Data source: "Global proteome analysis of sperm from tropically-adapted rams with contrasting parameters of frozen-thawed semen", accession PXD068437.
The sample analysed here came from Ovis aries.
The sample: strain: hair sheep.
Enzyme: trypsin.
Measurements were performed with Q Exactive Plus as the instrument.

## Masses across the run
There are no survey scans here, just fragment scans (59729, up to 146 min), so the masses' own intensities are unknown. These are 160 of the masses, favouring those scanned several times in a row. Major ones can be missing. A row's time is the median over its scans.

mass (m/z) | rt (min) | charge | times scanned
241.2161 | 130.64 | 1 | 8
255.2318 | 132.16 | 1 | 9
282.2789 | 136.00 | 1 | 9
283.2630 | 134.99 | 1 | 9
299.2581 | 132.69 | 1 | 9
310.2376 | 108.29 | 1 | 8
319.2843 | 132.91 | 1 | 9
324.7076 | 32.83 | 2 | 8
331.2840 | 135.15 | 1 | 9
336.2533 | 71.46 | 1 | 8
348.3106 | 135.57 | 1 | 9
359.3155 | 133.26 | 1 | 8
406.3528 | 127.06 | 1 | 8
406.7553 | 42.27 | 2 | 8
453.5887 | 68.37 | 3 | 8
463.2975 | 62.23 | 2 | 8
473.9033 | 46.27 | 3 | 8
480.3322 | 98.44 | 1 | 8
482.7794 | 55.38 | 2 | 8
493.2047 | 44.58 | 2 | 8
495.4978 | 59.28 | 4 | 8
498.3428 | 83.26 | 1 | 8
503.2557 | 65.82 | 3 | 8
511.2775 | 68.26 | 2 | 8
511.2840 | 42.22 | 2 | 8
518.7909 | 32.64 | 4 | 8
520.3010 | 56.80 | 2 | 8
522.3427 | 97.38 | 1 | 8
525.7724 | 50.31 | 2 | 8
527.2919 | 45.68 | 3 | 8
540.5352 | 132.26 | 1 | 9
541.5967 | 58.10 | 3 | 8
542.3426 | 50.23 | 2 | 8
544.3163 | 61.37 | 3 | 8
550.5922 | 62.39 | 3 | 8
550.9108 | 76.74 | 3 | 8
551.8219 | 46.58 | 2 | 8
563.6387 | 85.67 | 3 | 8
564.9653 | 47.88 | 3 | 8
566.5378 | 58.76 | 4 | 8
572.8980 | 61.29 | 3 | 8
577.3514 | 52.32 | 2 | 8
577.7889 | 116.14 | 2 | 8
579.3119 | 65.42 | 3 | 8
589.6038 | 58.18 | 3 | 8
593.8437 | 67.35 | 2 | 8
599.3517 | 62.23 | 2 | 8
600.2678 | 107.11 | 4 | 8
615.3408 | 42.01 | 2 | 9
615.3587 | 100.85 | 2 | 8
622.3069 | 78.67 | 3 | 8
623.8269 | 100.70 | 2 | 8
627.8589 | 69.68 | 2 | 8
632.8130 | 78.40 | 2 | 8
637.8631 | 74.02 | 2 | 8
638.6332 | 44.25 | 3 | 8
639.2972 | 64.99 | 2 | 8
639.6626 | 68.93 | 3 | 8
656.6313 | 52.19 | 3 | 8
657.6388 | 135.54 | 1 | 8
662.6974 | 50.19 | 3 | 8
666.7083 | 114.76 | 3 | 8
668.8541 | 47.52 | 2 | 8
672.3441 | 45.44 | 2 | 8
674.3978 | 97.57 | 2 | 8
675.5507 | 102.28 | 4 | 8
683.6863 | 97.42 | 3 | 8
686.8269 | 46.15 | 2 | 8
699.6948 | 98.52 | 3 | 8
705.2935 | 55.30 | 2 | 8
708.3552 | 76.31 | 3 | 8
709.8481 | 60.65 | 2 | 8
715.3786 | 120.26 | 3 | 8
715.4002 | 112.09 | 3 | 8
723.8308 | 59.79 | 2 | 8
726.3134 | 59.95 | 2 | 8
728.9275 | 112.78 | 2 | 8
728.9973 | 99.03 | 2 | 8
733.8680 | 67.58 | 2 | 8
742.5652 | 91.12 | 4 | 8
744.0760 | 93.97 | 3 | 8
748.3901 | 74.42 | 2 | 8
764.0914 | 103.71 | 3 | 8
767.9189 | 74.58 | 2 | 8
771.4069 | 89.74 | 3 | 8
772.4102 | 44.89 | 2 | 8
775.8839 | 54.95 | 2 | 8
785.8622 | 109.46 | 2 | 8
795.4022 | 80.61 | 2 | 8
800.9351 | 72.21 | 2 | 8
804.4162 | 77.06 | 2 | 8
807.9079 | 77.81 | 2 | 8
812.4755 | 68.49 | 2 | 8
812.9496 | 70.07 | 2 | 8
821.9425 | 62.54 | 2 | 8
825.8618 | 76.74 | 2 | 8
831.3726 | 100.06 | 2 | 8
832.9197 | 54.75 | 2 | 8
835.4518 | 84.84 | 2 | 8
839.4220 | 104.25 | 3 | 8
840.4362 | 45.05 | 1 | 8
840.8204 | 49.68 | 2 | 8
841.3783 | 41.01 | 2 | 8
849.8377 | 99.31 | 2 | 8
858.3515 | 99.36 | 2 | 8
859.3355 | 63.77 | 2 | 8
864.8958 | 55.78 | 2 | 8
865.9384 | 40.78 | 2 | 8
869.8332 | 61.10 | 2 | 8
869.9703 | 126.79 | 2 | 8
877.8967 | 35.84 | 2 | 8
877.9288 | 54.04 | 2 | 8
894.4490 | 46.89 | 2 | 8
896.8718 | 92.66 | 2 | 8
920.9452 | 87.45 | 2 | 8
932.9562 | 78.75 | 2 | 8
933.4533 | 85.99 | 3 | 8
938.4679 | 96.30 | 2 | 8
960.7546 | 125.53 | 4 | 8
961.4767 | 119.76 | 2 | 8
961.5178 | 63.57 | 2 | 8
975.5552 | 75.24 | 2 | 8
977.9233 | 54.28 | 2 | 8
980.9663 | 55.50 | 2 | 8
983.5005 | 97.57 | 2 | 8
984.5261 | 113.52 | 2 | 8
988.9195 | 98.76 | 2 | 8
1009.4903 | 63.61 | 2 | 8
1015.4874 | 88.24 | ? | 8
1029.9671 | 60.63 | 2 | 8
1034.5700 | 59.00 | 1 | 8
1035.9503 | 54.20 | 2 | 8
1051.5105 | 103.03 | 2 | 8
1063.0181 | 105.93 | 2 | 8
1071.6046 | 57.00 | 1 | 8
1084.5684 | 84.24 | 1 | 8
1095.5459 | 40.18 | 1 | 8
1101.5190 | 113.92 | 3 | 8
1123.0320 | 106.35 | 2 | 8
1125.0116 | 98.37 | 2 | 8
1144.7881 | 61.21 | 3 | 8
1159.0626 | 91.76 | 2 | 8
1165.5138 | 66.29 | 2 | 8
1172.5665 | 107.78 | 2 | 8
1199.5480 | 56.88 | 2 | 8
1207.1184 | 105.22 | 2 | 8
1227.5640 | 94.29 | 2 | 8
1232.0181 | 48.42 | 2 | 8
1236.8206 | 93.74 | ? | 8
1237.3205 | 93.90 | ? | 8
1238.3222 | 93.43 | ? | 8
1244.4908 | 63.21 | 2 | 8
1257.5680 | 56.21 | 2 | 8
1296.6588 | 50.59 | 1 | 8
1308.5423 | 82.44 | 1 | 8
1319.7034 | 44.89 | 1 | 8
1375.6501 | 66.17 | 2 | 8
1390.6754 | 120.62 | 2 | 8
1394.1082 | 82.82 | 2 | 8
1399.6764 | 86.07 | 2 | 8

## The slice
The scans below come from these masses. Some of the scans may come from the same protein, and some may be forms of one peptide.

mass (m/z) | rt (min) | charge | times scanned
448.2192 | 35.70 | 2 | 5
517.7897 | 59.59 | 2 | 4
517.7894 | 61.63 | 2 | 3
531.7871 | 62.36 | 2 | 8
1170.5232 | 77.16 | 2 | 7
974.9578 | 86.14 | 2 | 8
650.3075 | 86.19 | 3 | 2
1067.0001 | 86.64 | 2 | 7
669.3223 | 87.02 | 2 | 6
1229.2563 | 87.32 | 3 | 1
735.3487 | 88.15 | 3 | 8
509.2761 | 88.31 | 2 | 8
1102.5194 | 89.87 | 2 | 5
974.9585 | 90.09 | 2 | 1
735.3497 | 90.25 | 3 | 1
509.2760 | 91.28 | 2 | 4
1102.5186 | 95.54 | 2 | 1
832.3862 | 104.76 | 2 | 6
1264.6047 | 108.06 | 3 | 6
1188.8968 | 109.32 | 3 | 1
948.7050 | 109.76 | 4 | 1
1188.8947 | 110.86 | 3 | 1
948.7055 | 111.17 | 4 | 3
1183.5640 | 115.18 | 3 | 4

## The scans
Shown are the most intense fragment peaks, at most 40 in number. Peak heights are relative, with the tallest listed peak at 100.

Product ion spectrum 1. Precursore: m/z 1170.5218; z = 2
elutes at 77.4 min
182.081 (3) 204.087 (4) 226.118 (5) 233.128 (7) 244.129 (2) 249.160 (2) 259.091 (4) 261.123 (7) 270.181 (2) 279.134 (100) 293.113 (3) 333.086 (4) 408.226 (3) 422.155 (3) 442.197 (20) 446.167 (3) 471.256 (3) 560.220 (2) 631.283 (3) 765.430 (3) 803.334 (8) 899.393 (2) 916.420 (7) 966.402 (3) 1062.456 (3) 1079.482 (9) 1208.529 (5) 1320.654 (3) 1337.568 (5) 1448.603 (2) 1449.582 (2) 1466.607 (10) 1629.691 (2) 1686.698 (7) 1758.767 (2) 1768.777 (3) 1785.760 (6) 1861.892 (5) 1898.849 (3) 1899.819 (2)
Fragment annotation:
  182.081 y1
  279.134 y2
  442.197 y3
  244.129 b2
  471.256 b4
  631.283 b5
  803.334 b7
  916.420 b8
  1079.482 b9
  1208.529 b10
  1337.568 b11
  1466.607 b12
  1686.698 b14
  1785.760 b15
  1898.849 b16
  261.123 y2-18
  226.118 b2-18
  899.393 b8-17
  1062.456 b9-17
  1448.603 b12-18
  1449.582 b12-17
  259.091 int EE
  270.181 int GVI
  293.113 int YE
  333.086 int C[Carbamidomethyl]GD
  422.155 int YEE
  446.167 int LC[Carbamidomethyl]GD
Top hit: DKNLC[Carbamidomethyl]GDLYEEEYGVIYPY
Assignment confidence: firm

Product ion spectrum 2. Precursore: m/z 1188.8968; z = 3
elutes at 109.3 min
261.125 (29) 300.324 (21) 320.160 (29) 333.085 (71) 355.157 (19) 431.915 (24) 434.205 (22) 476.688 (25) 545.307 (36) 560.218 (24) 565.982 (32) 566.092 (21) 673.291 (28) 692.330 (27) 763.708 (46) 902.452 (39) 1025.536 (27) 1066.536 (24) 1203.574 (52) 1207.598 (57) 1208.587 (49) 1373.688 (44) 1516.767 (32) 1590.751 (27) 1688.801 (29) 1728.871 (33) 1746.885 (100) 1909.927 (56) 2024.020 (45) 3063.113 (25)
Fragment annotation:
  1066.536 y8
  1203.574 y9
  1373.688 y11
  1746.885 y14
  1909.927 y15
  560.218 b5
  673.291 b6
  545.307 y4-18
  1728.871 y14-18
  320.160 int YGV
  333.085 int C[Carbamidomethyl]GD
Top hit: NLC[Carbamidomethyl]GDLYEEEYGVIYPYLGLHTEC[Carbamidomethyl]LW[Oxidation]TIK
Assignment confidence: speculative

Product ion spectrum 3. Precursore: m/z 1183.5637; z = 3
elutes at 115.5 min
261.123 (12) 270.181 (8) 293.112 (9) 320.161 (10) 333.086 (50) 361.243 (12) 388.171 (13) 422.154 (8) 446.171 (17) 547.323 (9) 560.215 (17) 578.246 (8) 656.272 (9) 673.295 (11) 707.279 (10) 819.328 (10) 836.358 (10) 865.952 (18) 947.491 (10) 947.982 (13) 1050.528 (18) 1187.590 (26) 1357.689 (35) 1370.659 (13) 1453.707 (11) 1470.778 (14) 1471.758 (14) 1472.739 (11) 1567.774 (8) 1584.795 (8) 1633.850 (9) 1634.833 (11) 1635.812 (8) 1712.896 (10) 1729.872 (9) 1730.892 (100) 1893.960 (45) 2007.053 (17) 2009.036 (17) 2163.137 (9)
Fragment annotation:
  361.243 y3
  547.323 y4
  1050.528 y8
  1187.590 y9
  1357.689 y11
  1470.778 y12
  1633.850 y13
  1730.892 y14
  865.952 y14^2
  1893.960 y15
  947.491 y15^2
  2007.053 y16
  2163.137 y18
  388.171 b3
  560.215 b5
  673.295 b6
  836.358 b7
  1712.896 y14-18
  656.272 b6-17
  819.328 b7-17
  261.123 int YP
  270.181 int GVI
  293.112 int YE
  320.161 int YGV
  333.086 int C[Carbamidomethyl]GD
  422.154 int YEE
  446.171 int LC[Carbamidomethyl]GD
Top hit: NLC[Carbamidomethyl]GDLYEEEYGVIYPYLGLHTEC[Carbamidomethyl]LWTIK
Assignment confidence: firm

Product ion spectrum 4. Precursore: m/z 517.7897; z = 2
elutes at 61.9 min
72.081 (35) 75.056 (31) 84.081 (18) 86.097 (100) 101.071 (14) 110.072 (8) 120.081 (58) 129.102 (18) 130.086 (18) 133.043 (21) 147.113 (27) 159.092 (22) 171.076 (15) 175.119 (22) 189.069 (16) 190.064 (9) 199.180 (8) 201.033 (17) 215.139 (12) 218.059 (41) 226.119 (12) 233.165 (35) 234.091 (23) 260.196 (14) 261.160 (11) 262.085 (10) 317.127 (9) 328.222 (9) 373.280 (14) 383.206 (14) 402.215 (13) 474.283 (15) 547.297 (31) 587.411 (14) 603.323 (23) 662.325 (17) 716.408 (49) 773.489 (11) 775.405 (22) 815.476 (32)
Fragment annotation:
  147.113 y1
  260.196 y2
  373.280 y3
  587.411 y5
  773.489 y6
  262.085 b2
  129.102 y1-18
  130.086 y1-17
  133.043 a1
  234.091 a2
  328.222 int TIL
  84.081 imm(K-17)
  86.097 imm(L/I)
  159.092 imm(W)
Top hit: C[Carbamidomethyl]TWTILLK
Assignment confidence: firm

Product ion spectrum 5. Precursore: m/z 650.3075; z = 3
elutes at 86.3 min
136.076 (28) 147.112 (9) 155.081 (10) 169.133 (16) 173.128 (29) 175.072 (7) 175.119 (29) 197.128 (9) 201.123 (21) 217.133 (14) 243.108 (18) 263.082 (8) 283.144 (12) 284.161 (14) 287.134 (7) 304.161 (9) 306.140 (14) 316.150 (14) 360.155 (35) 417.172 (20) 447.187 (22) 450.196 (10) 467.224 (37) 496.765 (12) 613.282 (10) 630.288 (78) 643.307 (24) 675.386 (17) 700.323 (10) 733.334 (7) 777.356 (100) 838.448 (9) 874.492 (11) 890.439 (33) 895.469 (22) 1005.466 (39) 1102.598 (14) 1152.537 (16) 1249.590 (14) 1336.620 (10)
Fragment annotation:
  175.119 y1
  304.161 y2
  467.224 y3
  630.288 y4
  777.356 y5
  890.439 y6
  1005.466 y7
  1152.537 y8
  1249.590 y9
  1336.620 y10
  175.072 b2
  417.172 b4
  700.323 b7
  287.134 y2-17
  450.196 y3-17
  169.133 int PV-28
  197.128 int PV
  243.108 int NQ
  284.161 int PVS
  360.155 int PFD
  447.187 int SPFD
  643.307 int PVSPFD
  136.076 imm(Y)
Top hit: SSNQPVSPFDIFYYER
Assignment confidence: firm

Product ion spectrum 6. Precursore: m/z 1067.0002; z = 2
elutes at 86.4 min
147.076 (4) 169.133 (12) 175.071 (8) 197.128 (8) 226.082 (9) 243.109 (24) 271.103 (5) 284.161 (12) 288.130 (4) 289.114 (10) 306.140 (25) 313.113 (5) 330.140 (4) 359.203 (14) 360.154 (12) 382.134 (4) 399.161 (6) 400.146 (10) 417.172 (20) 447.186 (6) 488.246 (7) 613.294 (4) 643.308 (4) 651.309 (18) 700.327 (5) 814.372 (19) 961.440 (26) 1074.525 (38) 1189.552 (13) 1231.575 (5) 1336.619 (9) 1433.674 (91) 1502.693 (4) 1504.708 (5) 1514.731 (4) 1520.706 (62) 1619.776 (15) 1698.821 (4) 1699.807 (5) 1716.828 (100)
Relative to scan 5, the neutral mass is about 184.09 Da heavier. Shared peaks include that scan's b2, b4 and b7. Moved by the same mass: that scan's y1 to 359.203 (y3 here), y2 to 488.246 (y4 here), y3 to 651.309 (y5 here), y4 to 814.372 (y6 here), y5 to 961.440 (y7 here).
Fragment annotation:
  359.203 y3
  488.246 y4
  651.309 y5
  814.372 y6
  961.440 y7
  1074.525 y8
  1189.552 y9
  1336.619 y10
  1433.674 y11
  1520.706 y12
  1619.776 y13
  1716.828 y14
  175.071 b2
  289.114 b3
  417.172 b4
  613.294 b6
  700.327 b7
  1502.693 y12-18
  1698.821 y14-18
  1699.807 y14-17
  271.103 b3-18
  399.161 b4-18
  400.146 b4-17
  147.076 a2
  169.133 int PV-28
  197.128 int PV
  243.109 int NQ
  284.161 int PVS
  330.140 int SNQ
  360.154 int PFD
  447.186 int SPFD
  643.308 int PVSPFD
Top hit: SSNQPVSPFDIFYYERPS
Assignment confidence: firm

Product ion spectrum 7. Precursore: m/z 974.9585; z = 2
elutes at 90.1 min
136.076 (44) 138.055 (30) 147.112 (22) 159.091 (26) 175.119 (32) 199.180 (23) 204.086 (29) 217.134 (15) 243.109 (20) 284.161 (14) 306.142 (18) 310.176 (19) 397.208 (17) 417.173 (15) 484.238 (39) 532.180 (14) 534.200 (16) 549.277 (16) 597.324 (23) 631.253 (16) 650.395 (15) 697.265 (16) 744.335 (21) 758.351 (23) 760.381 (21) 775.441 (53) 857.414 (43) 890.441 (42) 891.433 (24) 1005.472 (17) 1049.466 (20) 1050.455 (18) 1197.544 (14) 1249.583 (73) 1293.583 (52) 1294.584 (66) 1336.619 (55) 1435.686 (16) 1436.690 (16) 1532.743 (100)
The same neutral mass as scan 5, in a different charge state, but 4 min later. Shared peaks include that scan's b4, y1, y6, y7, y9 and y10.
Fragment annotation:
  175.119 y1
  890.441 y6
  1005.472 y7
  1249.583 y9
  1336.619 y10
  1435.686 y11
  1532.743 y12
  417.173 b4
  284.161 int PVS
  136.076 imm(Y)
  1436.690 y11+i
Top hit: SSNQPVSPFDIFYYER
Assignment confidence: good

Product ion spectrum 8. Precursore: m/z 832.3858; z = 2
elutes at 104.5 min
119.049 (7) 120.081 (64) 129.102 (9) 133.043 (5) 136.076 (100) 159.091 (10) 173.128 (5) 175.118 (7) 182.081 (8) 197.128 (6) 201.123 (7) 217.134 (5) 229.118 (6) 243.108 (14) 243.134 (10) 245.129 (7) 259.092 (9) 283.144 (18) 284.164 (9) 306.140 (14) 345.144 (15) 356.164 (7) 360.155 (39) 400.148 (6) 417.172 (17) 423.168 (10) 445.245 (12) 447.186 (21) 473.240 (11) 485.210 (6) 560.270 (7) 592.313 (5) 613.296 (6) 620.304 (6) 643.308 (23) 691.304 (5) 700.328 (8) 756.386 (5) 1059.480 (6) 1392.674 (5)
Against scan 5, this peptide measures about 285.14 Da lighter. Shared peaks include that scan's b4 and b7. Shifted by that mass: that scan's y3 to 182.081 (y1 here), y4 to 345.144 (y2 here).
Fragment annotation:
  182.081 y1
  345.144 y2
  417.172 b4
  613.296 b6
  700.328 b7
  1059.480 b10
  400.148 b4-17
  197.128 int PV
  201.123 int DI-28
  217.134 int PF-28
  229.118 int DI
  243.108 int NQ
  245.129 int PF
  360.155 int PFD
  447.186 int SPFD
  473.240 int PFDI
  620.304 int PFDIF
  643.308 int PVSPFD
  120.081 imm(F)
  136.076 imm(Y)
Top hit: SSNQPVSPFDIFYY
Assignment confidence: good

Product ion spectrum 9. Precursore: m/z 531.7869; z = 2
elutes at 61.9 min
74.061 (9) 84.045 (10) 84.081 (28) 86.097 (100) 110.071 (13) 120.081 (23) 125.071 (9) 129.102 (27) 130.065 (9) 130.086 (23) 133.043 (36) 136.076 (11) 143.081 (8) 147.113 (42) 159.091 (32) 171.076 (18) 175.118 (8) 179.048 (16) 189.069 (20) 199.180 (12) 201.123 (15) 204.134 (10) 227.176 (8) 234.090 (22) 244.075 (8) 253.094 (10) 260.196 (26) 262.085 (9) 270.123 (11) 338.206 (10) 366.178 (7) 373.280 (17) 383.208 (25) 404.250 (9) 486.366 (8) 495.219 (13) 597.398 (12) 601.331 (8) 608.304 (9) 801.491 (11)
Against scan 4, the neutral mass is about 27.99 Da heavier. Shared peaks include scan 4's b2, y1, y2 and y3. Shifted by that mass: that scan's y6 to 801.491.
Fragment annotation:
  147.113 y1
  260.196 y2
  373.280 y3
  486.366 y4
  801.491 y6
  262.085 b2
  129.102 y1-18
  130.086 y1-17
  597.398 y5-18
  244.075 b2-18
  133.043 a1
  234.090 a2
  199.180 int IL-28
  227.176 int IL
  74.061 imm(T)
  84.081 imm(K-17)
  86.097 imm(L/I)
  159.091 imm(W)
Top hit: C[Carbamidomethyl]TWT[Formyl]ILLK
Assignment confidence: good

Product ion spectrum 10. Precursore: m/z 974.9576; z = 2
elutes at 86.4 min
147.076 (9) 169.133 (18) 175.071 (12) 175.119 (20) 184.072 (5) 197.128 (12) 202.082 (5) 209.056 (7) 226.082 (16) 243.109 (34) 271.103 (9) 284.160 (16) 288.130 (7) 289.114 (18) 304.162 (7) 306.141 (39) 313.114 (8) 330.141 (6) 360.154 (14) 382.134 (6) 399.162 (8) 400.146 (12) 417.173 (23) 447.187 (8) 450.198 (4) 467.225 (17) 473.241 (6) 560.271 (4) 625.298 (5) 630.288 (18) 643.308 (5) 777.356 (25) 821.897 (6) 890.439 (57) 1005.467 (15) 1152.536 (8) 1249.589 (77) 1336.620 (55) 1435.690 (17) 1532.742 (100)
Same neutral mass as scan 5, at another charge and at about the same time. Shared peaks include scan 5's y3, y4, y5, y6, y7, y8, y9 and y10.
Fragment annotation:
  175.119 y1
  304.162 y2
  467.225 y3
  630.288 y4
  777.356 y5
  890.439 y6
  1005.467 y7
  1152.536 y8
  1249.589 y9
  625.298 y9^2
  1336.620 y10
  1435.690 y11
  1532.742 y12
  175.071 b2
  289.114 b3
  417.173 b4
  450.198 y3-17
  821.897 y13-18^2
  271.103 b3-18
  399.162 b4-18
  400.146 b4-17
  147.076 a2
  169.133 int PV-28
  184.072 int SN-18
  197.128 int PV
  202.082 int SN
  243.109 int NQ
  284.160 int PVS
  330.141 int SNQ
  360.154 int PFD
  447.187 int SPFD
  473.241 int PFDI
  643.308 int PVSPFD
Top hit: SSNQPVSPFDIFYYER
Assignment confidence: firm

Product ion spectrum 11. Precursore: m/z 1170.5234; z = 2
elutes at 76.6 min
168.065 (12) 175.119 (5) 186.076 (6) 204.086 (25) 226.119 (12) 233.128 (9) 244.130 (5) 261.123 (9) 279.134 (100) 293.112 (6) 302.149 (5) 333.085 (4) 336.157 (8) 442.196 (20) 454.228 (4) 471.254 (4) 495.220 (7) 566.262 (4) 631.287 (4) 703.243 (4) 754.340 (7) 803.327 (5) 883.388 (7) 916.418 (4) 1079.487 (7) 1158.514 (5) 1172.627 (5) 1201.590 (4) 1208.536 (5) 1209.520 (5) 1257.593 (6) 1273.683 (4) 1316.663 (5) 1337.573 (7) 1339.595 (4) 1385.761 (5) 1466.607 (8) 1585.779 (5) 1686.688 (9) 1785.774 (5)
Same precursor as scan 1. The peaks in common include scan 1's b9, b10, b11, b12, b14, b15, y2 and y3.
Fragment annotation:
  279.134 y2
  442.196 y3
  244.130 b2
  471.254 b4
  631.287 b5
  803.327 b7
  916.418 b8
  1079.487 b9
  1208.536 b10
  1337.573 b11
  1466.607 b12
  1686.688 b14
  1785.774 b15
  261.123 y2-18
  226.119 b2-18
  454.228 b4-17
  293.112 int YE
  333.085 int C[Carbamidomethyl]GD
Top hit: DKNLC[Carbamidomethyl]GDLYEEEYGVIYPY
Assignment confidence: firm

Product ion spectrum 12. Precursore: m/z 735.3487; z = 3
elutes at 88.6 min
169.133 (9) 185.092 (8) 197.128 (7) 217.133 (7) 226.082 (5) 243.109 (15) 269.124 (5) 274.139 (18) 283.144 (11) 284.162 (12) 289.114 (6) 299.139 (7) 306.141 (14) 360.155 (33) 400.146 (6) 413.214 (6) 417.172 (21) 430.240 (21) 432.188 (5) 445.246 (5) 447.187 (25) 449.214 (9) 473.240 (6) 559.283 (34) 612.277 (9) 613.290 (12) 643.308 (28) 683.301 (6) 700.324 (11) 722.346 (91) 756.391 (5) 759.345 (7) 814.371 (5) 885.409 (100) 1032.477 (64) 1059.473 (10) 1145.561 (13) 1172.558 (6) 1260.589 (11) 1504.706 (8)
Relative to scan 6, this peptide measures about 71.04 Da heavier. The peaks in common include that scan's b3, b4, b6 and b7. Moved by the same mass: scan 6's y3 to 430.240 (y4 here), y4 to 559.283 (y5 here), y5 to 722.346 (y6 here), y6 to 885.409 (y7 here), y7 to 1032.477 (y8 here).
Fragment annotation:
  274.139 y3
  430.240 y4
  559.283 y5
  722.346 y6
  885.409 y7
  1032.477 y8
  1145.561 y9
  1260.589 y10
  1504.706 y12
  289.114 b3
  417.172 b4
  613.290 b6
  700.324 b7
  1059.473 b10
  1172.558 b11
  413.214 y4-17
  400.146 b4-17
  683.301 b7-17
  169.133 int PV-28
  185.092 int SP
  197.128 int PV
  243.109 int NQ
  284.162 int PVS
  360.155 int PFD
  447.187 int SPFD
  449.214 int YER
  473.240 int PFDI
  612.277 int YYER
  643.308 int PVSPFD
Top hit: SSNQPVSPFDIFYYERPSA
Assignment confidence: firm

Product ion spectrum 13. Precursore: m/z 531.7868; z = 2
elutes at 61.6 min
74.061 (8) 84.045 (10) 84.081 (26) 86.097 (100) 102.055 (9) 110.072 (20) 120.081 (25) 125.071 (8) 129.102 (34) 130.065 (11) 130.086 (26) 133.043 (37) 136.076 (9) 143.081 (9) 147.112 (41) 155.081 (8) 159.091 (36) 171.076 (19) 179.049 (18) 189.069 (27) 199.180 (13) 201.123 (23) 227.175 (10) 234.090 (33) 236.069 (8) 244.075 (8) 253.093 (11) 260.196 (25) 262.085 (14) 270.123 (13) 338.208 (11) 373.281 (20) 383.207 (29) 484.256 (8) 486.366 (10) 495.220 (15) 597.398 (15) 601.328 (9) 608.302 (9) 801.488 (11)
Same precursor as scan 9 and at about the same time. The peaks in common include that scan's b2, y1, y2, y3, y4 and y6.
Fragment annotation:
  147.112 y1
  260.196 y2
  373.281 y3
  486.366 y4
  801.488 y6
  262.085 b2
  129.102 y1-18
  130.086 y1-17
  597.398 y5-18
  244.075 b2-18
  133.043 a1
  234.090 a2
  199.180 int IL-28
  227.175 int IL
  74.061 imm(T)
  84.081 imm(K-17)
  86.097 imm(L/I)
  159.091 imm(W)
Top hit: C[Carbamidomethyl]TWT[Formyl]ILLK
Assignment confidence: good

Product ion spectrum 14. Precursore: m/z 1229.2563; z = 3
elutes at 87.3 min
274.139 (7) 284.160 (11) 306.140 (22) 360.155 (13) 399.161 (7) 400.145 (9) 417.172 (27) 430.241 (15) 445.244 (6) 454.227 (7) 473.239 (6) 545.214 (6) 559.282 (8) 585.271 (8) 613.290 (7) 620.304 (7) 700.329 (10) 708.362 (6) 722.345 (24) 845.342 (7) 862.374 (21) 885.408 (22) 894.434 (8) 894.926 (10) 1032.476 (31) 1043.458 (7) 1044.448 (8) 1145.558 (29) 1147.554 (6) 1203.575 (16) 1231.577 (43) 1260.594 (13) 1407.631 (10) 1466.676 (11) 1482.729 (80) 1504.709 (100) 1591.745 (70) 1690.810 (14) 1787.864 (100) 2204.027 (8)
Fragment annotation:
  417.172 b4
  613.290 b6
  700.329 b7
  1482.729 y13-17
  399.161 b4-18
  400.145 b4-17
Top hit: SSNQPVSPFDIFYYERPSATSDSTDRLSFKDK with an M+1 precursor
Assignment confidence: tentative

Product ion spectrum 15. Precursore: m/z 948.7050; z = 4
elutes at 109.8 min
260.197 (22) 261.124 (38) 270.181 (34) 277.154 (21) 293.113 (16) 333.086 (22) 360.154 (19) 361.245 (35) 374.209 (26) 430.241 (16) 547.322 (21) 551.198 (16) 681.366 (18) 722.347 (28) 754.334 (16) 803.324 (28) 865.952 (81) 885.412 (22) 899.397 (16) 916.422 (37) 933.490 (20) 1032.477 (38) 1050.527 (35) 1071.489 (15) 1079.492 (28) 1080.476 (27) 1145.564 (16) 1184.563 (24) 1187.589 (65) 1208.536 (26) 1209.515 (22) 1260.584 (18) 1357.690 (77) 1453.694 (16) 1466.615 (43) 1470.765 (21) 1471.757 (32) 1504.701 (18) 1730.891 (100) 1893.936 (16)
Relative to scan 3, this peptide measures about 243.12 Da heavier. Recurring here: that scan's y4, y8, y9, y11, y12, y14, y14^2 and y15. Moved by the same mass: scan 3's b5 to 803.324 (b7 here), b6 to 916.422 (b8 here), b7 to 1079.492 (b9 here).
Fragment annotation:
  260.197 y2
  361.245 y3
  547.322 y4
  1050.527 y8
  1187.589 y9
  1357.690 y11
  1470.765 y12
  1730.891 y14
  865.952 y14^2
  1893.936 y15
  1145.564 y28^3
  803.324 b7
  916.422 b8
  1079.492 b9
  1208.536 b10
  1466.615 b12
  899.397 b8-17
  1071.489 b18-17^2
  261.124 int YP
  270.181 int GVI
  277.154 int LY
  293.113 int YE
  333.086 int C[Carbamidomethyl]GD
  374.209 int IYP
  551.198 int YEEE
  1471.757 y12+i
Top hit: DKNLC[Carbamidomethyl]GDLYEEEYGVIYPYLGLHTEC[Carbamidomethyl]LWTIK
Assignment confidence: firm

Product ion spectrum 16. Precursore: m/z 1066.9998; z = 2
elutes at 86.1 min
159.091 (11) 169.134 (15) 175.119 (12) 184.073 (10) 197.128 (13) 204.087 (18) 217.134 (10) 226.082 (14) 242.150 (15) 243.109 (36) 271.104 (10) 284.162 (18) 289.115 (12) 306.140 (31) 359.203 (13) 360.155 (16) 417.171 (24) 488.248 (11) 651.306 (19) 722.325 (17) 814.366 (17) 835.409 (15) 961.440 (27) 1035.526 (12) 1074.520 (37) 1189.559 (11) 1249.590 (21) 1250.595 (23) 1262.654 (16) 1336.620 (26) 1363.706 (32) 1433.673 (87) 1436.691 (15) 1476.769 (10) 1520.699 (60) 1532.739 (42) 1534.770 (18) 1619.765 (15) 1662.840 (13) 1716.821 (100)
Same precursor as scan 6 and at about the same time. The peaks in common include that scan's y7, y8, y9, y10, y11, y12, y13 and y14.
Fragment annotation:
  359.203 y3
  488.248 y4
  651.306 y5
  814.366 y6
  961.440 y7
  1074.520 y8
  1189.559 y9
  1336.620 y10
  1433.673 y11
  1520.699 y12
  1619.765 y13
  1716.821 y14
  289.115 b3
  417.171 b4
  271.104 b3-18
  169.134 int PV-28
  197.128 int PV
  243.109 int NQ
  284.162 int PVS
  360.155 int PFD
Top hit: SSNQPVSPFDIFYYERPS
Assignment confidence: firm

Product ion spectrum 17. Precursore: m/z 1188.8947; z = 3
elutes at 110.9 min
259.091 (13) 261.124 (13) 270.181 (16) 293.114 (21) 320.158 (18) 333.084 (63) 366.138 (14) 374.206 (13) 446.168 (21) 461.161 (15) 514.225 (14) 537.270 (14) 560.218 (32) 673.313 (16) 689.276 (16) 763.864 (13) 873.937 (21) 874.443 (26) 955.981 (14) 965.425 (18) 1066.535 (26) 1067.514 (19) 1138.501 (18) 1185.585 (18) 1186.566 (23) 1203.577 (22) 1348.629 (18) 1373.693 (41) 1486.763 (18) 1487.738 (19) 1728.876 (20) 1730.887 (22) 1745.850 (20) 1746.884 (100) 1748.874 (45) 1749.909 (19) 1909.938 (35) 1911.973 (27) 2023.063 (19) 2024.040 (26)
Fragment annotation:
  1066.535 y8
  1203.577 y9
  1373.693 y11
  1486.763 y12
  1746.884 y14
  873.937 y14^2
  1909.938 y15
  2023.063 y16
  560.218 b5
  1185.585 y9-18
  1186.566 y9-17
  1728.876 y14-18
  270.181 int GVI
  320.158 int YGV
  333.084 int C[Carbamidomethyl]GD
  374.206 int IYP
  446.168 int LC[Carbamidomethyl]GD
  537.270 int IYPY
  874.443 y14^2+i
Top hit: NLC[Carbamidomethyl]GDLYEEEYGVIYPYLGLHTEC[Carbamidomethyl]LW[Oxidation]TIK
Assignment confidence: speculative

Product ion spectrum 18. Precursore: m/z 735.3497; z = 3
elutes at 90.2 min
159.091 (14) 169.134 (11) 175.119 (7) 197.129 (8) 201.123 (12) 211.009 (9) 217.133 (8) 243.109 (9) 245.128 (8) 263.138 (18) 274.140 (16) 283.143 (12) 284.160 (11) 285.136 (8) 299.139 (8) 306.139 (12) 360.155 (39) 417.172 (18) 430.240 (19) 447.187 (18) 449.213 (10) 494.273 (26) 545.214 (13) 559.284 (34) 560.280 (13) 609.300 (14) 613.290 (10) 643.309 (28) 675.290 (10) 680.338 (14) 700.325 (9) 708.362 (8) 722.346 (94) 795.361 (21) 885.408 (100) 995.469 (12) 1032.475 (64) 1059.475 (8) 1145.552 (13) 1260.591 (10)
The same precursor as scan 12, but 2 min later. Recurring here: that scan's y3, y4, y5, y6, y7, y8, y9 and y10.
Fragment annotation:
  274.140 y3
  430.240 y4
  559.284 y5
  722.346 y6
  885.408 y7
  1032.475 y8
  1145.552 y9
  1260.591 y10
  417.172 b4
  613.290 b6
  700.325 b7
  1059.475 b10
  169.134 int PV-28
  197.129 int PV
  217.133 int PF-28
  243.109 int NQ
  245.128 int PF
  284.160 int PVS
  360.155 int PFD
  447.187 int SPFD
  449.213 int YER
  643.309 int PVSPFD
Top hit: SSNQPVSPFDIFYYERPSA
Assignment confidence: firm

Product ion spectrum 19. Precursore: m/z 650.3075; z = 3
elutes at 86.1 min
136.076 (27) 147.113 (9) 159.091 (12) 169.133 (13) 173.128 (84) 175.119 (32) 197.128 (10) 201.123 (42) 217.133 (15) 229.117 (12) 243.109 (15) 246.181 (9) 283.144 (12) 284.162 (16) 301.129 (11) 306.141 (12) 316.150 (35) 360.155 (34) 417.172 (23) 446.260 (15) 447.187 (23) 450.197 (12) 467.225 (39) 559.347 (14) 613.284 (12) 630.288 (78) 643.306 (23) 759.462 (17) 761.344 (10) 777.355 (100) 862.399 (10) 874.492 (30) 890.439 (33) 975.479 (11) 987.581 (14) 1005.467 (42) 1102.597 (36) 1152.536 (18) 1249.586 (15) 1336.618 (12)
The same precursor as scan 5 and at about the same time. Recurring here: scan 5's y3, y4, y5, y6, y7, y8, y9 and y10.
Fragment annotation:
  175.119 y1
  467.225 y3
  630.288 y4
  777.355 y5
  890.439 y6
  1005.467 y7
  1152.536 y8
  1249.586 y9
  1336.618 y10
  417.172 b4
  450.197 y3-17
  169.133 int PV-28
  197.128 int PV
  201.123 int DI-28
  229.117 int DI
  243.109 int NQ
  284.162 int PVS
  360.155 int PFD
  447.187 int SPFD
  643.306 int PVSPFD
  136.076 imm(Y)
Top hit: SSNQPVSPFDIFYYER
Assignment confidence: firm

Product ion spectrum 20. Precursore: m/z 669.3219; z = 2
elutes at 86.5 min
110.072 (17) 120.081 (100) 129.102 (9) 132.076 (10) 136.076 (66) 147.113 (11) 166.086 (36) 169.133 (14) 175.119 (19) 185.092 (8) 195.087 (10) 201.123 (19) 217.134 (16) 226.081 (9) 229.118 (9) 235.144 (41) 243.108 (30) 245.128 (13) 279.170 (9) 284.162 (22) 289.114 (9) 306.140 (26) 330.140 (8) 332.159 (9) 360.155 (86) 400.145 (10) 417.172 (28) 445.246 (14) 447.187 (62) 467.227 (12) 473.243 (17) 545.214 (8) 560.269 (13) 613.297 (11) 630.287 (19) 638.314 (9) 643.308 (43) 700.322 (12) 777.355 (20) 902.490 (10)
Compared with scan 8, this peptide measures about 326.13 Da lighter. Shared peaks include that scan's b4, b6 and b7.
Fragment annotation:
  166.086 y1
  279.170 y2
  638.314 y5
  289.114 b3
  417.172 b4
  613.297 b6
  700.322 b7
  400.145 b4-17
  284.162 int PVS
  330.140 int SNQ
  332.159 int SPF
  360.155 int PFD
  447.187 int SPFD
  643.308 int PVSPFD
  120.081 imm(F)
Top hit: SSNQPVSPFDIF
Assignment confidence: firm

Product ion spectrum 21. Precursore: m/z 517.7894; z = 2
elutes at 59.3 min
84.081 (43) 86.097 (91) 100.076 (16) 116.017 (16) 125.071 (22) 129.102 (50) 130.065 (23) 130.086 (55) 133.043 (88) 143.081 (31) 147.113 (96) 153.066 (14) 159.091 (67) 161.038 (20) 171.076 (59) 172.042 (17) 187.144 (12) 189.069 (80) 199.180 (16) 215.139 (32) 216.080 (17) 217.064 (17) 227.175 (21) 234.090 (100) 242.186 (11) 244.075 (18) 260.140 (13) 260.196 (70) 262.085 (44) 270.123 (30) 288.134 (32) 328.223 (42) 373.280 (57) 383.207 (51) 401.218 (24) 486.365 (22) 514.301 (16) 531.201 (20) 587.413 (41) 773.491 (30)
The same precursor as scan 4, but 3 min earlier. Shared peaks include scan 4's b2, y1, y2, y3, y5 and y6.
Fragment annotation:
  147.113 y1
  260.196 y2
  373.280 y3
  486.365 y4
  587.413 y5
  773.491 y6
  262.085 b2
  129.102 y1-18
  130.086 y1-17
  242.186 y2-18
  244.075 b2-18
  531.201 b4-18
  133.043 a1
  234.090 a2
  187.144 int TI-28
  199.180 int IL-28
  215.139 int TI
  227.175 int IL
  260.140 int TW-28
  270.123 int TW-18
  288.134 int TW
  328.223 int TIL
  383.207 int WTI-18
  401.218 int WTI
  514.301 int WTIL
  84.081 imm(K-17)
  86.097 imm(L/I)
  159.091 imm(W)
Top hit: C[Carbamidomethyl]TWTILLK
Assignment confidence: firm

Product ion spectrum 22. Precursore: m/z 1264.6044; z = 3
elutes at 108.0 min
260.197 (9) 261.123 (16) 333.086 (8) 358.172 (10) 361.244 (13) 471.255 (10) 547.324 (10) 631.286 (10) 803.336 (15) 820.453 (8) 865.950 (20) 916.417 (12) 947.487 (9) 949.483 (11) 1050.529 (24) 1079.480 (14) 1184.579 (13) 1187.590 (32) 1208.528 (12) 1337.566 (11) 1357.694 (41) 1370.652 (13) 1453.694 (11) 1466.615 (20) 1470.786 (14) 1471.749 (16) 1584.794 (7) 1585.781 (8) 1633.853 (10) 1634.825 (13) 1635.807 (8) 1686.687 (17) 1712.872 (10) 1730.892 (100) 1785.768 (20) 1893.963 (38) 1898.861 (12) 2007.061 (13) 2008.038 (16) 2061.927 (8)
The same neutral mass as scan 15, at another charge, but 2 min earlier. The peaks in common include scan 15's y4, y8, y9, y11, y12, y14, y14^2 and y15.
Fragment annotation:
  260.197 y2
  361.244 y3
  547.324 y4
  949.483 y7
  1050.529 y8
  1187.590 y9
  1357.694 y11
  1470.786 y12
  1633.853 y13
  1730.892 y14
  865.950 y14^2
  1893.963 y15
  947.487 y15^2
  2007.061 y16
  358.172 b3
  471.255 b4
  631.286 b5
  803.336 b7
  916.417 b8
  1079.480 b9
  1208.528 b10
  1337.566 b11
  1466.615 b12
  1686.687 b14
  1785.768 b15
  1898.861 b16
  2061.927 b17
  1712.872 y14-18
  261.123 int YP
  333.086 int C[Carbamidomethyl]GD
Top hit: DKNLC[Carbamidomethyl]GDLYEEEYGVIYPYLGLHTEC[Carbamidomethyl]LWTIK
Assignment confidence: firm

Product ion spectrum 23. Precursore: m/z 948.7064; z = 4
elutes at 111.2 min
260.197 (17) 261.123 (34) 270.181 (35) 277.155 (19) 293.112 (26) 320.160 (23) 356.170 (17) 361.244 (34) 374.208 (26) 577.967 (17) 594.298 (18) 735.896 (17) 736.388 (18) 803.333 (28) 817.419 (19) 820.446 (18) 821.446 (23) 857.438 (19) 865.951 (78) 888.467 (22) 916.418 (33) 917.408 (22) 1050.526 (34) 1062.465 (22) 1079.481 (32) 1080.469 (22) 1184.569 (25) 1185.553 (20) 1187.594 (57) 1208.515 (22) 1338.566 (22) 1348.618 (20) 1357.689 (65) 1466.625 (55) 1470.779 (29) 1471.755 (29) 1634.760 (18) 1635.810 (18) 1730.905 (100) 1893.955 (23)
Same neutral mass as scan 22, at another charge, but 3 min later. Recurring here: scan 22's y3, y8, y9, y11, y12, y14, y14^2 and y15.
Fragment annotation:
  260.197 y2
  361.244 y3
  820.446 y6
  1050.526 y8
  1187.594 y9
  594.298 y9^2
  1357.689 y11
  1470.779 y12
  735.896 y12^2
  817.419 y13^2
  1730.905 y14
  865.951 y14^2
  1893.955 y15
  803.333 b7
  916.418 b8
  1079.481 b9
  1208.515 b10
  1466.625 b12
  857.438 y14-17^2
  1062.465 b9-17
  261.123 int YP
  270.181 int GVI
  277.155 int LY
  293.112 int YE
  320.160 int YGV
  374.208 int IYP
Top hit: DKNLC[Carbamidomethyl]GDLYEEEYGVIYPYLGLHTEC[Carbamidomethyl]LWTIK
Assignment confidence: firm

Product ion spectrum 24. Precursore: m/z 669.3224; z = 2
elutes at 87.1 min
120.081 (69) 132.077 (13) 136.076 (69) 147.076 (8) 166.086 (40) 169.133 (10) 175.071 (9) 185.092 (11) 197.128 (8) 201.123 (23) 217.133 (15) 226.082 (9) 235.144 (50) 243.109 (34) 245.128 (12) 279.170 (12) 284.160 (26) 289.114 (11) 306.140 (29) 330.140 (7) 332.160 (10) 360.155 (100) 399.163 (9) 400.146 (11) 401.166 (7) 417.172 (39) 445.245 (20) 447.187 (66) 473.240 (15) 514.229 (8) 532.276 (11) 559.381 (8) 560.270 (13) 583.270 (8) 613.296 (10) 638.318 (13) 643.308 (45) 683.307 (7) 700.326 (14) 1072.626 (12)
The same precursor as scan 20. Recurring here: that scan's b3, b4, b6, b7, y1, y2 and y5.
Fragment annotation:
  166.086 y1
  279.170 y2
  638.318 y5
  175.071 b2
  289.114 b3
  417.172 b4
  514.229 b5
  613.296 b6
  700.326 b7
  399.163 b4-18
  400.146 b4-17
  147.076 a2
  284.160 int PVS
  330.140 int SNQ
  332.160 int SPF
  360.155 int PFD
  447.187 int SPFD
  473.240 int PFDI
  643.308 int PVSPFD
  120.081 imm(F)
Top hit: SSNQPVSPFDIF
Assignment confidence: firm

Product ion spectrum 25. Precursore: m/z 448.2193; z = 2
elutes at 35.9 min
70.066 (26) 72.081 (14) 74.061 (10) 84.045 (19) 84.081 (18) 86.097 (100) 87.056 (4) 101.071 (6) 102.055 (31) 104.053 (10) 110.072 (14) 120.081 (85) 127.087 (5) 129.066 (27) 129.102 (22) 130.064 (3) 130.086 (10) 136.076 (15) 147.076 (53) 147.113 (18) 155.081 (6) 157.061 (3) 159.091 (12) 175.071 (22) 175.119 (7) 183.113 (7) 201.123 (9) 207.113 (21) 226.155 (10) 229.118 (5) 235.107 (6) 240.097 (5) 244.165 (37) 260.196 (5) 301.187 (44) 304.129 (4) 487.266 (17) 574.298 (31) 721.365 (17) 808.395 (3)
Fragment annotation:
  147.113 y1
  244.165 y2
  301.187 y3
  487.266 y4
  574.298 y5
  721.365 y6
  808.395 y7
  175.071 b2
  129.102 y1-18
  130.086 y1-17
  226.155 y2-18
  157.061 b2-18
  304.129 b3-18
  147.076 a2
  127.087 int GP-28
  155.081 int GP
  207.113 int SF-28
  235.107 int SF
  70.066 imm(P)
  84.081 imm(K-17)
  120.081 imm(F)
  159.091 imm(W)
Top hit: SSFSWGPK
Assignment confidence: firm

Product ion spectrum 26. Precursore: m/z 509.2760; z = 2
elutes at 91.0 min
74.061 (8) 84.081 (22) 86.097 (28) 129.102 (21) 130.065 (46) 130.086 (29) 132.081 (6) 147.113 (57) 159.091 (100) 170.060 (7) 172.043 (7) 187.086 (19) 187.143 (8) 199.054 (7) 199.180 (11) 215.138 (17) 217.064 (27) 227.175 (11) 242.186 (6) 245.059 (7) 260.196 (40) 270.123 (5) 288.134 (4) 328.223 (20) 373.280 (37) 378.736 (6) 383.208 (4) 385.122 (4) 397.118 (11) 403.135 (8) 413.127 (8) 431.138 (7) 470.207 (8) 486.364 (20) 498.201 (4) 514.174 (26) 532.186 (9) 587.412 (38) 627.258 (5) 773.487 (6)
Against scan 21, the neutral mass is about 17.03 Da lighter. Recurring here: scan 21's y1, y2, y3, y4, y5 and y6. Moved by the same mass: that scan's b2 to 245.059.
Fragment annotation:
  147.113 y1
  260.196 y2
  373.280 y3
  486.364 y4
  587.412 y5
  773.487 y6
  245.059 b2
  431.138 b3
  532.186 b4
  129.102 y1-18
  130.086 y1-17
  242.186 y2-18
  378.736 y6-17^2
  413.127 b3-18
  514.174 b4-18
  627.258 b5-18
  217.064 a2
  187.143 int TI-28
  199.180 int IL-28
  215.138 int TI
  227.175 int IL
  270.123 int TW-18
  288.134 int TW
  328.223 int TIL
  74.061 imm(T)
  84.081 imm(K-17)
  86.097 imm(L/I)
  159.091 imm(W)
Top hit: C[Pyro-carbamidomethyl]TWTILLK
Assignment confidence: fair

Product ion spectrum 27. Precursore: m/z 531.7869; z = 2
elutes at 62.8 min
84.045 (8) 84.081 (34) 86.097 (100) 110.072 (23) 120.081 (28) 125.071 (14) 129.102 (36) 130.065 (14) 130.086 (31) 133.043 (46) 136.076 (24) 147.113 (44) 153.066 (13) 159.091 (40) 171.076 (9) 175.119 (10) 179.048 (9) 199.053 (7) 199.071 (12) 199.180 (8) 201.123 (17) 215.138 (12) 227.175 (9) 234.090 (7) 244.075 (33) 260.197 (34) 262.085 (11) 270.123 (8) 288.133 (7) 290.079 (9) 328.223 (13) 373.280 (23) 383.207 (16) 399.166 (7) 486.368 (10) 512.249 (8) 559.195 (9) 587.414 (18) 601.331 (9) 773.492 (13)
The same precursor as scan 9. A modification may sit on another residue here, which would move the fragments between the two sites. The peaks in common include that scan's y1, y2, y3 and y4.
Fragment annotation:
  147.113 y1
  260.197 y2
  373.280 y3
  486.368 y4
  587.414 y5
  773.492 y6
  290.079 b2
  129.102 y1-18
  130.086 y1-17
  559.195 b4-18
  133.043 a1
  262.085 a2
  199.180 int IL-28
  215.138 int TI
  227.175 int IL
  270.123 int WT-18
  288.133 int WT
  328.223 int TIL
  84.081 imm(K-17)
  86.097 imm(L/I)
  159.091 imm(W)
Top hit: C[Carbamidomethyl]T[Formyl]WTILLK
Assignment confidence: fair
Also possible: [Formyl]-C[Carbamidomethyl]TWTILLK (speculative)
These differ only in where the modification sits.

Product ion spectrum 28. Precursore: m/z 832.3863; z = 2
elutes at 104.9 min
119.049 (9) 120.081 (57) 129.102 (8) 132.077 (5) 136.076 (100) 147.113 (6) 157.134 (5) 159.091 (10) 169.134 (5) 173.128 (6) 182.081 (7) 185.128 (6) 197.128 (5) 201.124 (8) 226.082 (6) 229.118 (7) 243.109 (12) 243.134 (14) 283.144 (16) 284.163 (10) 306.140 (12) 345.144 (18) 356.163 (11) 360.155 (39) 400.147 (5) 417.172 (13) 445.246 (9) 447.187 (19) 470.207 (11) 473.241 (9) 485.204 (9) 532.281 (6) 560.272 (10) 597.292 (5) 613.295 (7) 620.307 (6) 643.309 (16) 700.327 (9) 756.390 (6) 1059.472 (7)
The same precursor as scan 8 and at about the same time. The peaks in common include scan 8's b4, b6, b7, b10, y1 and y2.
Fragment annotation:
  182.081 y1
  345.144 y2
  417.172 b4
  613.295 b6
  700.327 b7
  1059.472 b10
  400.147 b4-17
  169.134 int PV-28
  197.128 int PV
  201.124 int DI-28
  229.118 int DI
  243.109 int NQ
  360.155 int PFD
  447.187 int SPFD
  473.241 int PFDI
  620.307 int PFDIF
  643.309 int PVSPFD
  120.081 imm(F)
  136.076 imm(Y)
Top hit: SSNQPVSPFDIFYY
Assignment confidence: good

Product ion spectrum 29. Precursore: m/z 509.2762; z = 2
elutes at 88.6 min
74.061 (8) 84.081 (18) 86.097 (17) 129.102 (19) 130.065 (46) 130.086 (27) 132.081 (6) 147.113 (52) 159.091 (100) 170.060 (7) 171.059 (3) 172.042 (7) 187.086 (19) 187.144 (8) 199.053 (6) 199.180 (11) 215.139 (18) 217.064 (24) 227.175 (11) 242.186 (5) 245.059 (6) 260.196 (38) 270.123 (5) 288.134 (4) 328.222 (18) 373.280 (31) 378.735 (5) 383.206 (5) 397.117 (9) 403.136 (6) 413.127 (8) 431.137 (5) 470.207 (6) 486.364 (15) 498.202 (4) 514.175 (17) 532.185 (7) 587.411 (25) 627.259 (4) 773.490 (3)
Compared with scan 21, this peptide measures about 17.03 Da lighter. Recurring here: that scan's y1, y2, y3, y4, y5 and y6. Shifted by that mass: that scan's b2 to 245.059.
Fragment annotation:
  147.113 y1
  260.196 y2
  373.280 y3
  486.364 y4
  587.411 y5
  773.490 y6
  245.059 b2
  431.137 b3
  532.185 b4
  129.102 y1-18
  130.086 y1-17
  242.186 y2-18
  378.735 y6-17^2
  413.127 b3-18
  514.175 b4-18
  627.259 b5-18
  217.064 a2
  187.144 int TI-28
  199.180 int IL-28
  215.139 int TI
  227.175 int IL
  270.123 int TW-18
  288.134 int TW
  328.222 int TIL
  74.061 imm(T)
  84.081 imm(K-17)
  86.097 imm(L/I)
  159.091 imm(W)
Top hit: C[Pyro-carbamidomethyl]TWTILLK
Assignment confidence: fair

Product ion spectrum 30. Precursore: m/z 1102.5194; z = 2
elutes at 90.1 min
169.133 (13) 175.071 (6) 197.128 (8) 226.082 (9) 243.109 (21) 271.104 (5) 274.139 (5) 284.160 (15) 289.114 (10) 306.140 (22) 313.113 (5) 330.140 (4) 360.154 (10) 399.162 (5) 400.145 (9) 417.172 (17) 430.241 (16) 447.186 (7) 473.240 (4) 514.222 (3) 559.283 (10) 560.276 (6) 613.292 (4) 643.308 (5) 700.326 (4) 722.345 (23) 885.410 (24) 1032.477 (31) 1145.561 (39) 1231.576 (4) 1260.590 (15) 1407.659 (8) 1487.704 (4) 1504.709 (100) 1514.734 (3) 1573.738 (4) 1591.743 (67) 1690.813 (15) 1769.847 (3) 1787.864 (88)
The same neutral mass as scan 12, at another charge. Recurring here: scan 12's y4, y5, y6, y7, y8, y9, y10 and y12.
Fragment annotation:
  274.139 y3
  430.241 y4
  559.283 y5
  722.345 y6
  885.410 y7
  1032.477 y8
  1145.561 y9
  1260.590 y10
  1407.659 y11
  1504.709 y12
  1591.743 y13
  1690.813 y14
  1787.864 y15
  175.071 b2
  289.114 b3
  417.172 b4
  514.222 b5
  613.292 b6
  700.326 b7
  1573.738 y13-18
  1769.847 y15-18
  271.104 b3-18
  399.162 b4-18
  400.145 b4-17
  169.133 int PV-28
  197.128 int PV
  243.109 int NQ
  284.160 int PVS
  330.140 int SNQ
  360.154 int PFD
  447.186 int SPFD
  473.240 int PFDI
  643.308 int PVSPFD
Top hit: SSNQPVSPFDIFYYERPSA
Assignment confidence: firm

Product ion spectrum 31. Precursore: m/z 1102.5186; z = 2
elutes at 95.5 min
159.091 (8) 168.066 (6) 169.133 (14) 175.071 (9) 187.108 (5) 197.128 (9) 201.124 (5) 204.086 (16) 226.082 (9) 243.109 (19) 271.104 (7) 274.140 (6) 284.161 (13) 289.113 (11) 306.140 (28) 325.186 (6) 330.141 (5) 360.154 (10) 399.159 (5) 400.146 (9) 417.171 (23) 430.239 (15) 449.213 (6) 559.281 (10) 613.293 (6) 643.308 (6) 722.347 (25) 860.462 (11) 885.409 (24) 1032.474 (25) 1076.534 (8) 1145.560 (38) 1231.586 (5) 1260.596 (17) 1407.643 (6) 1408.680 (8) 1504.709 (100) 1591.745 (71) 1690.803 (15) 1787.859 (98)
Same precursor as scan 30, but 5 min later. Recurring here: that scan's y8, y9, y10, y11, y12, y13, y14 and y15.
Fragment annotation:
  274.140 y3
  430.239 y4
  559.281 y5
  722.347 y6
  885.409 y7
  1032.474 y8
  1145.560 y9
  1260.596 y10
  1407.643 y11
  1504.709 y12
  1591.745 y13
  1690.803 y14
  1787.859 y15
  175.071 b2
  289.113 b3
  417.171 b4
  613.293 b6
  271.104 b3-18
  399.159 b4-18
  400.146 b4-17
  169.133 int PV-28
  187.108 int VS
  197.128 int PV
  243.109 int NQ
  284.161 int PVS
  325.186 int QPV
  330.141 int SNQ
  360.154 int PFD
  449.213 int YER
  643.308 int PVSPFD
Top hit: SSNQPVSPFDIFYYERPSA
Assignment confidence: firm

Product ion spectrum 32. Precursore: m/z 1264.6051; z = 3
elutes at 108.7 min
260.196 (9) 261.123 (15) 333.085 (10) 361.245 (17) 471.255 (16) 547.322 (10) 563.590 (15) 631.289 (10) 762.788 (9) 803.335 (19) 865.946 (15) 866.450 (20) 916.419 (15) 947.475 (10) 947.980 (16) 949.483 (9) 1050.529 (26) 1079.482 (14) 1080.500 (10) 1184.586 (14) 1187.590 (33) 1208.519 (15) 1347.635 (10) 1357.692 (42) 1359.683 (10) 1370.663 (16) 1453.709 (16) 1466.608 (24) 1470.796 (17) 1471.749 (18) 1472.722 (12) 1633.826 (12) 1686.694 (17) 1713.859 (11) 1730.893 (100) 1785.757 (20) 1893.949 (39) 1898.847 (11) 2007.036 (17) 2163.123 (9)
Same precursor as scan 22. The peaks in common include that scan's y11, y12, y13, y14, y14^2, y15, y15^2 and y16.
Fragment annotation:
  260.196 y2
  361.245 y3
  547.322 y4
  949.483 y7
  1050.529 y8
  1187.590 y9
  1357.692 y11
  1470.796 y12
  1633.826 y13
  1730.893 y14
  865.946 y14^2
  1893.949 y15
  947.475 y15^2
  2007.036 y16
  2163.123 y18
  471.255 b4
  631.289 b5
  803.335 b7
  916.419 b8
  1079.482 b9
  1208.519 b10
  1466.608 b12
  1686.694 b14
  1785.757 b15
  1898.847 b16
  1713.859 y14-17
  261.123 int YP
  333.085 int C[Carbamidomethyl]GD
  866.450 y14^2+i
  947.980 y15^2+i
Top hit: DKNLC[Carbamidomethyl]GDLYEEEYGVIYPYLGLHTEC[Carbamidomethyl]LWTIK
Assignment confidence: firm

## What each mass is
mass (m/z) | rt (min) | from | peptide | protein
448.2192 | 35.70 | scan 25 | SSFSWGPK | CUB domain-containing protein (A0A836CSK9)
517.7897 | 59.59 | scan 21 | C[Carbamidomethyl]TWTILLK | CUB domain-containing protein (A0A836CSK9)
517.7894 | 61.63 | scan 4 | C[Carbamidomethyl]TWTILLK | CUB domain-containing protein (A0A836CSK9)
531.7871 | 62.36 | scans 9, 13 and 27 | C[Carbamidomethyl]TWT[Formyl]ILLK | CUB domain-containing protein (A0A836CSK9)
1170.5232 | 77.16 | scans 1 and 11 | DKNLC[Carbamidomethyl]GDLYEEEYGVIYPY | CUB domain-containing protein (A0A836CSK9)
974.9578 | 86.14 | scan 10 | SSNQPVSPFDIFYYER | CUB domain-containing protein (A0A836CSK9)
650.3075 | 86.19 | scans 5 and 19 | SSNQPVSPFDIFYYER | CUB domain-containing protein (A0A836CSK9)
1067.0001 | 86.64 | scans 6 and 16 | SSNQPVSPFDIFYYERPS | CUB domain-containing protein (A0A836CSK9)
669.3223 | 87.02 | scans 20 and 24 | SSNQPVSPFDIF | CUB domain-containing protein (A0A836CSK9)
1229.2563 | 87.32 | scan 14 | SSNQPVSPFDIFYYERPSATSDSTDRLSFKDK with an M+1 precursor (uncertain) | CUB domain-containing protein (A0A836CSK9), if the peptide is right
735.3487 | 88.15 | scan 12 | SSNQPVSPFDIFYYERPSA | CUB domain-containing protein (A0A836CSK9)
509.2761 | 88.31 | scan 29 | C[Pyro-carbamidomethyl]TWTILLK (uncertain) | CUB domain-containing protein (A0A836CSK9), if the peptide is right
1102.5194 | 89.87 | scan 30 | SSNQPVSPFDIFYYERPSA | CUB domain-containing protein (A0A836CSK9)
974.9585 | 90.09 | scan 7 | SSNQPVSPFDIFYYER | CUB domain-containing protein (A0A836CSK9)
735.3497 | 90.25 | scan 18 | SSNQPVSPFDIFYYERPSA | CUB domain-containing protein (A0A836CSK9)
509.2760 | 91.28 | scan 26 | C[Pyro-carbamidomethyl]TWTILLK (uncertain) | CUB domain-containing protein (A0A836CSK9), if the peptide is right
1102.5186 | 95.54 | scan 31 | SSNQPVSPFDIFYYERPSA | CUB domain-containing protein (A0A836CSK9)
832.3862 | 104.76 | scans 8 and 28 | SSNQPVSPFDIFYY | CUB domain-containing protein (A0A836CSK9)
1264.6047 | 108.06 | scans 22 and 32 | DKNLC[Carbamidomethyl]GDLYEEEYGVIYPYLGLHTEC[Carbamidomethyl]LWTIK | CUB domain-containing protein (A0A836CSK9)
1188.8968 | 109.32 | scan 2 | NLC[Carbamidomethyl]GDLYEEEYGVIYPYLGLHTEC[Carbamidomethyl]LW[Oxidation]TIK (only a guess) | CUB domain-containing protein (A0A836CSK9), if the peptide is right
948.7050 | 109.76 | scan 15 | DKNLC[Carbamidomethyl]GDLYEEEYGVIYPYLGLHTEC[Carbamidomethyl]LWTIK | CUB domain-containing protein (A0A836CSK9)
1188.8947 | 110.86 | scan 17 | NLC[Carbamidomethyl]GDLYEEEYGVIYPYLGLHTEC[Carbamidomethyl]LW[Oxidation]TIK (only a guess) | CUB domain-containing protein (A0A836CSK9), if the peptide is right
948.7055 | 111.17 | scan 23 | DKNLC[Carbamidomethyl]GDLYEEEYGVIYPYLGLHTEC[Carbamidomethyl]LWTIK | CUB domain-containing protein (A0A836CSK9)
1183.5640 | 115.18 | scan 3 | NLC[Carbamidomethyl]GDLYEEEYGVIYPYLGLHTEC[Carbamidomethyl]LWTIK | CUB domain-containing protein (A0A836CSK9)

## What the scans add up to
- Scans 1, 3, 4, 5, 6, 7, 8, 9, 10, 11, 12, 13, 15, 16, 18, 19, 20, 21, 22, 23, 24, 25, 27, 28, 30, 31 and 32: 10 peptides of CUB domain-containing protein (JEQ12_011725, A0A836CSK9). These scans cover residues 43-58, 116-134 and 146-176 of its 252 residues. Scans 2, 14, 17, 26 and 29 may belong here too.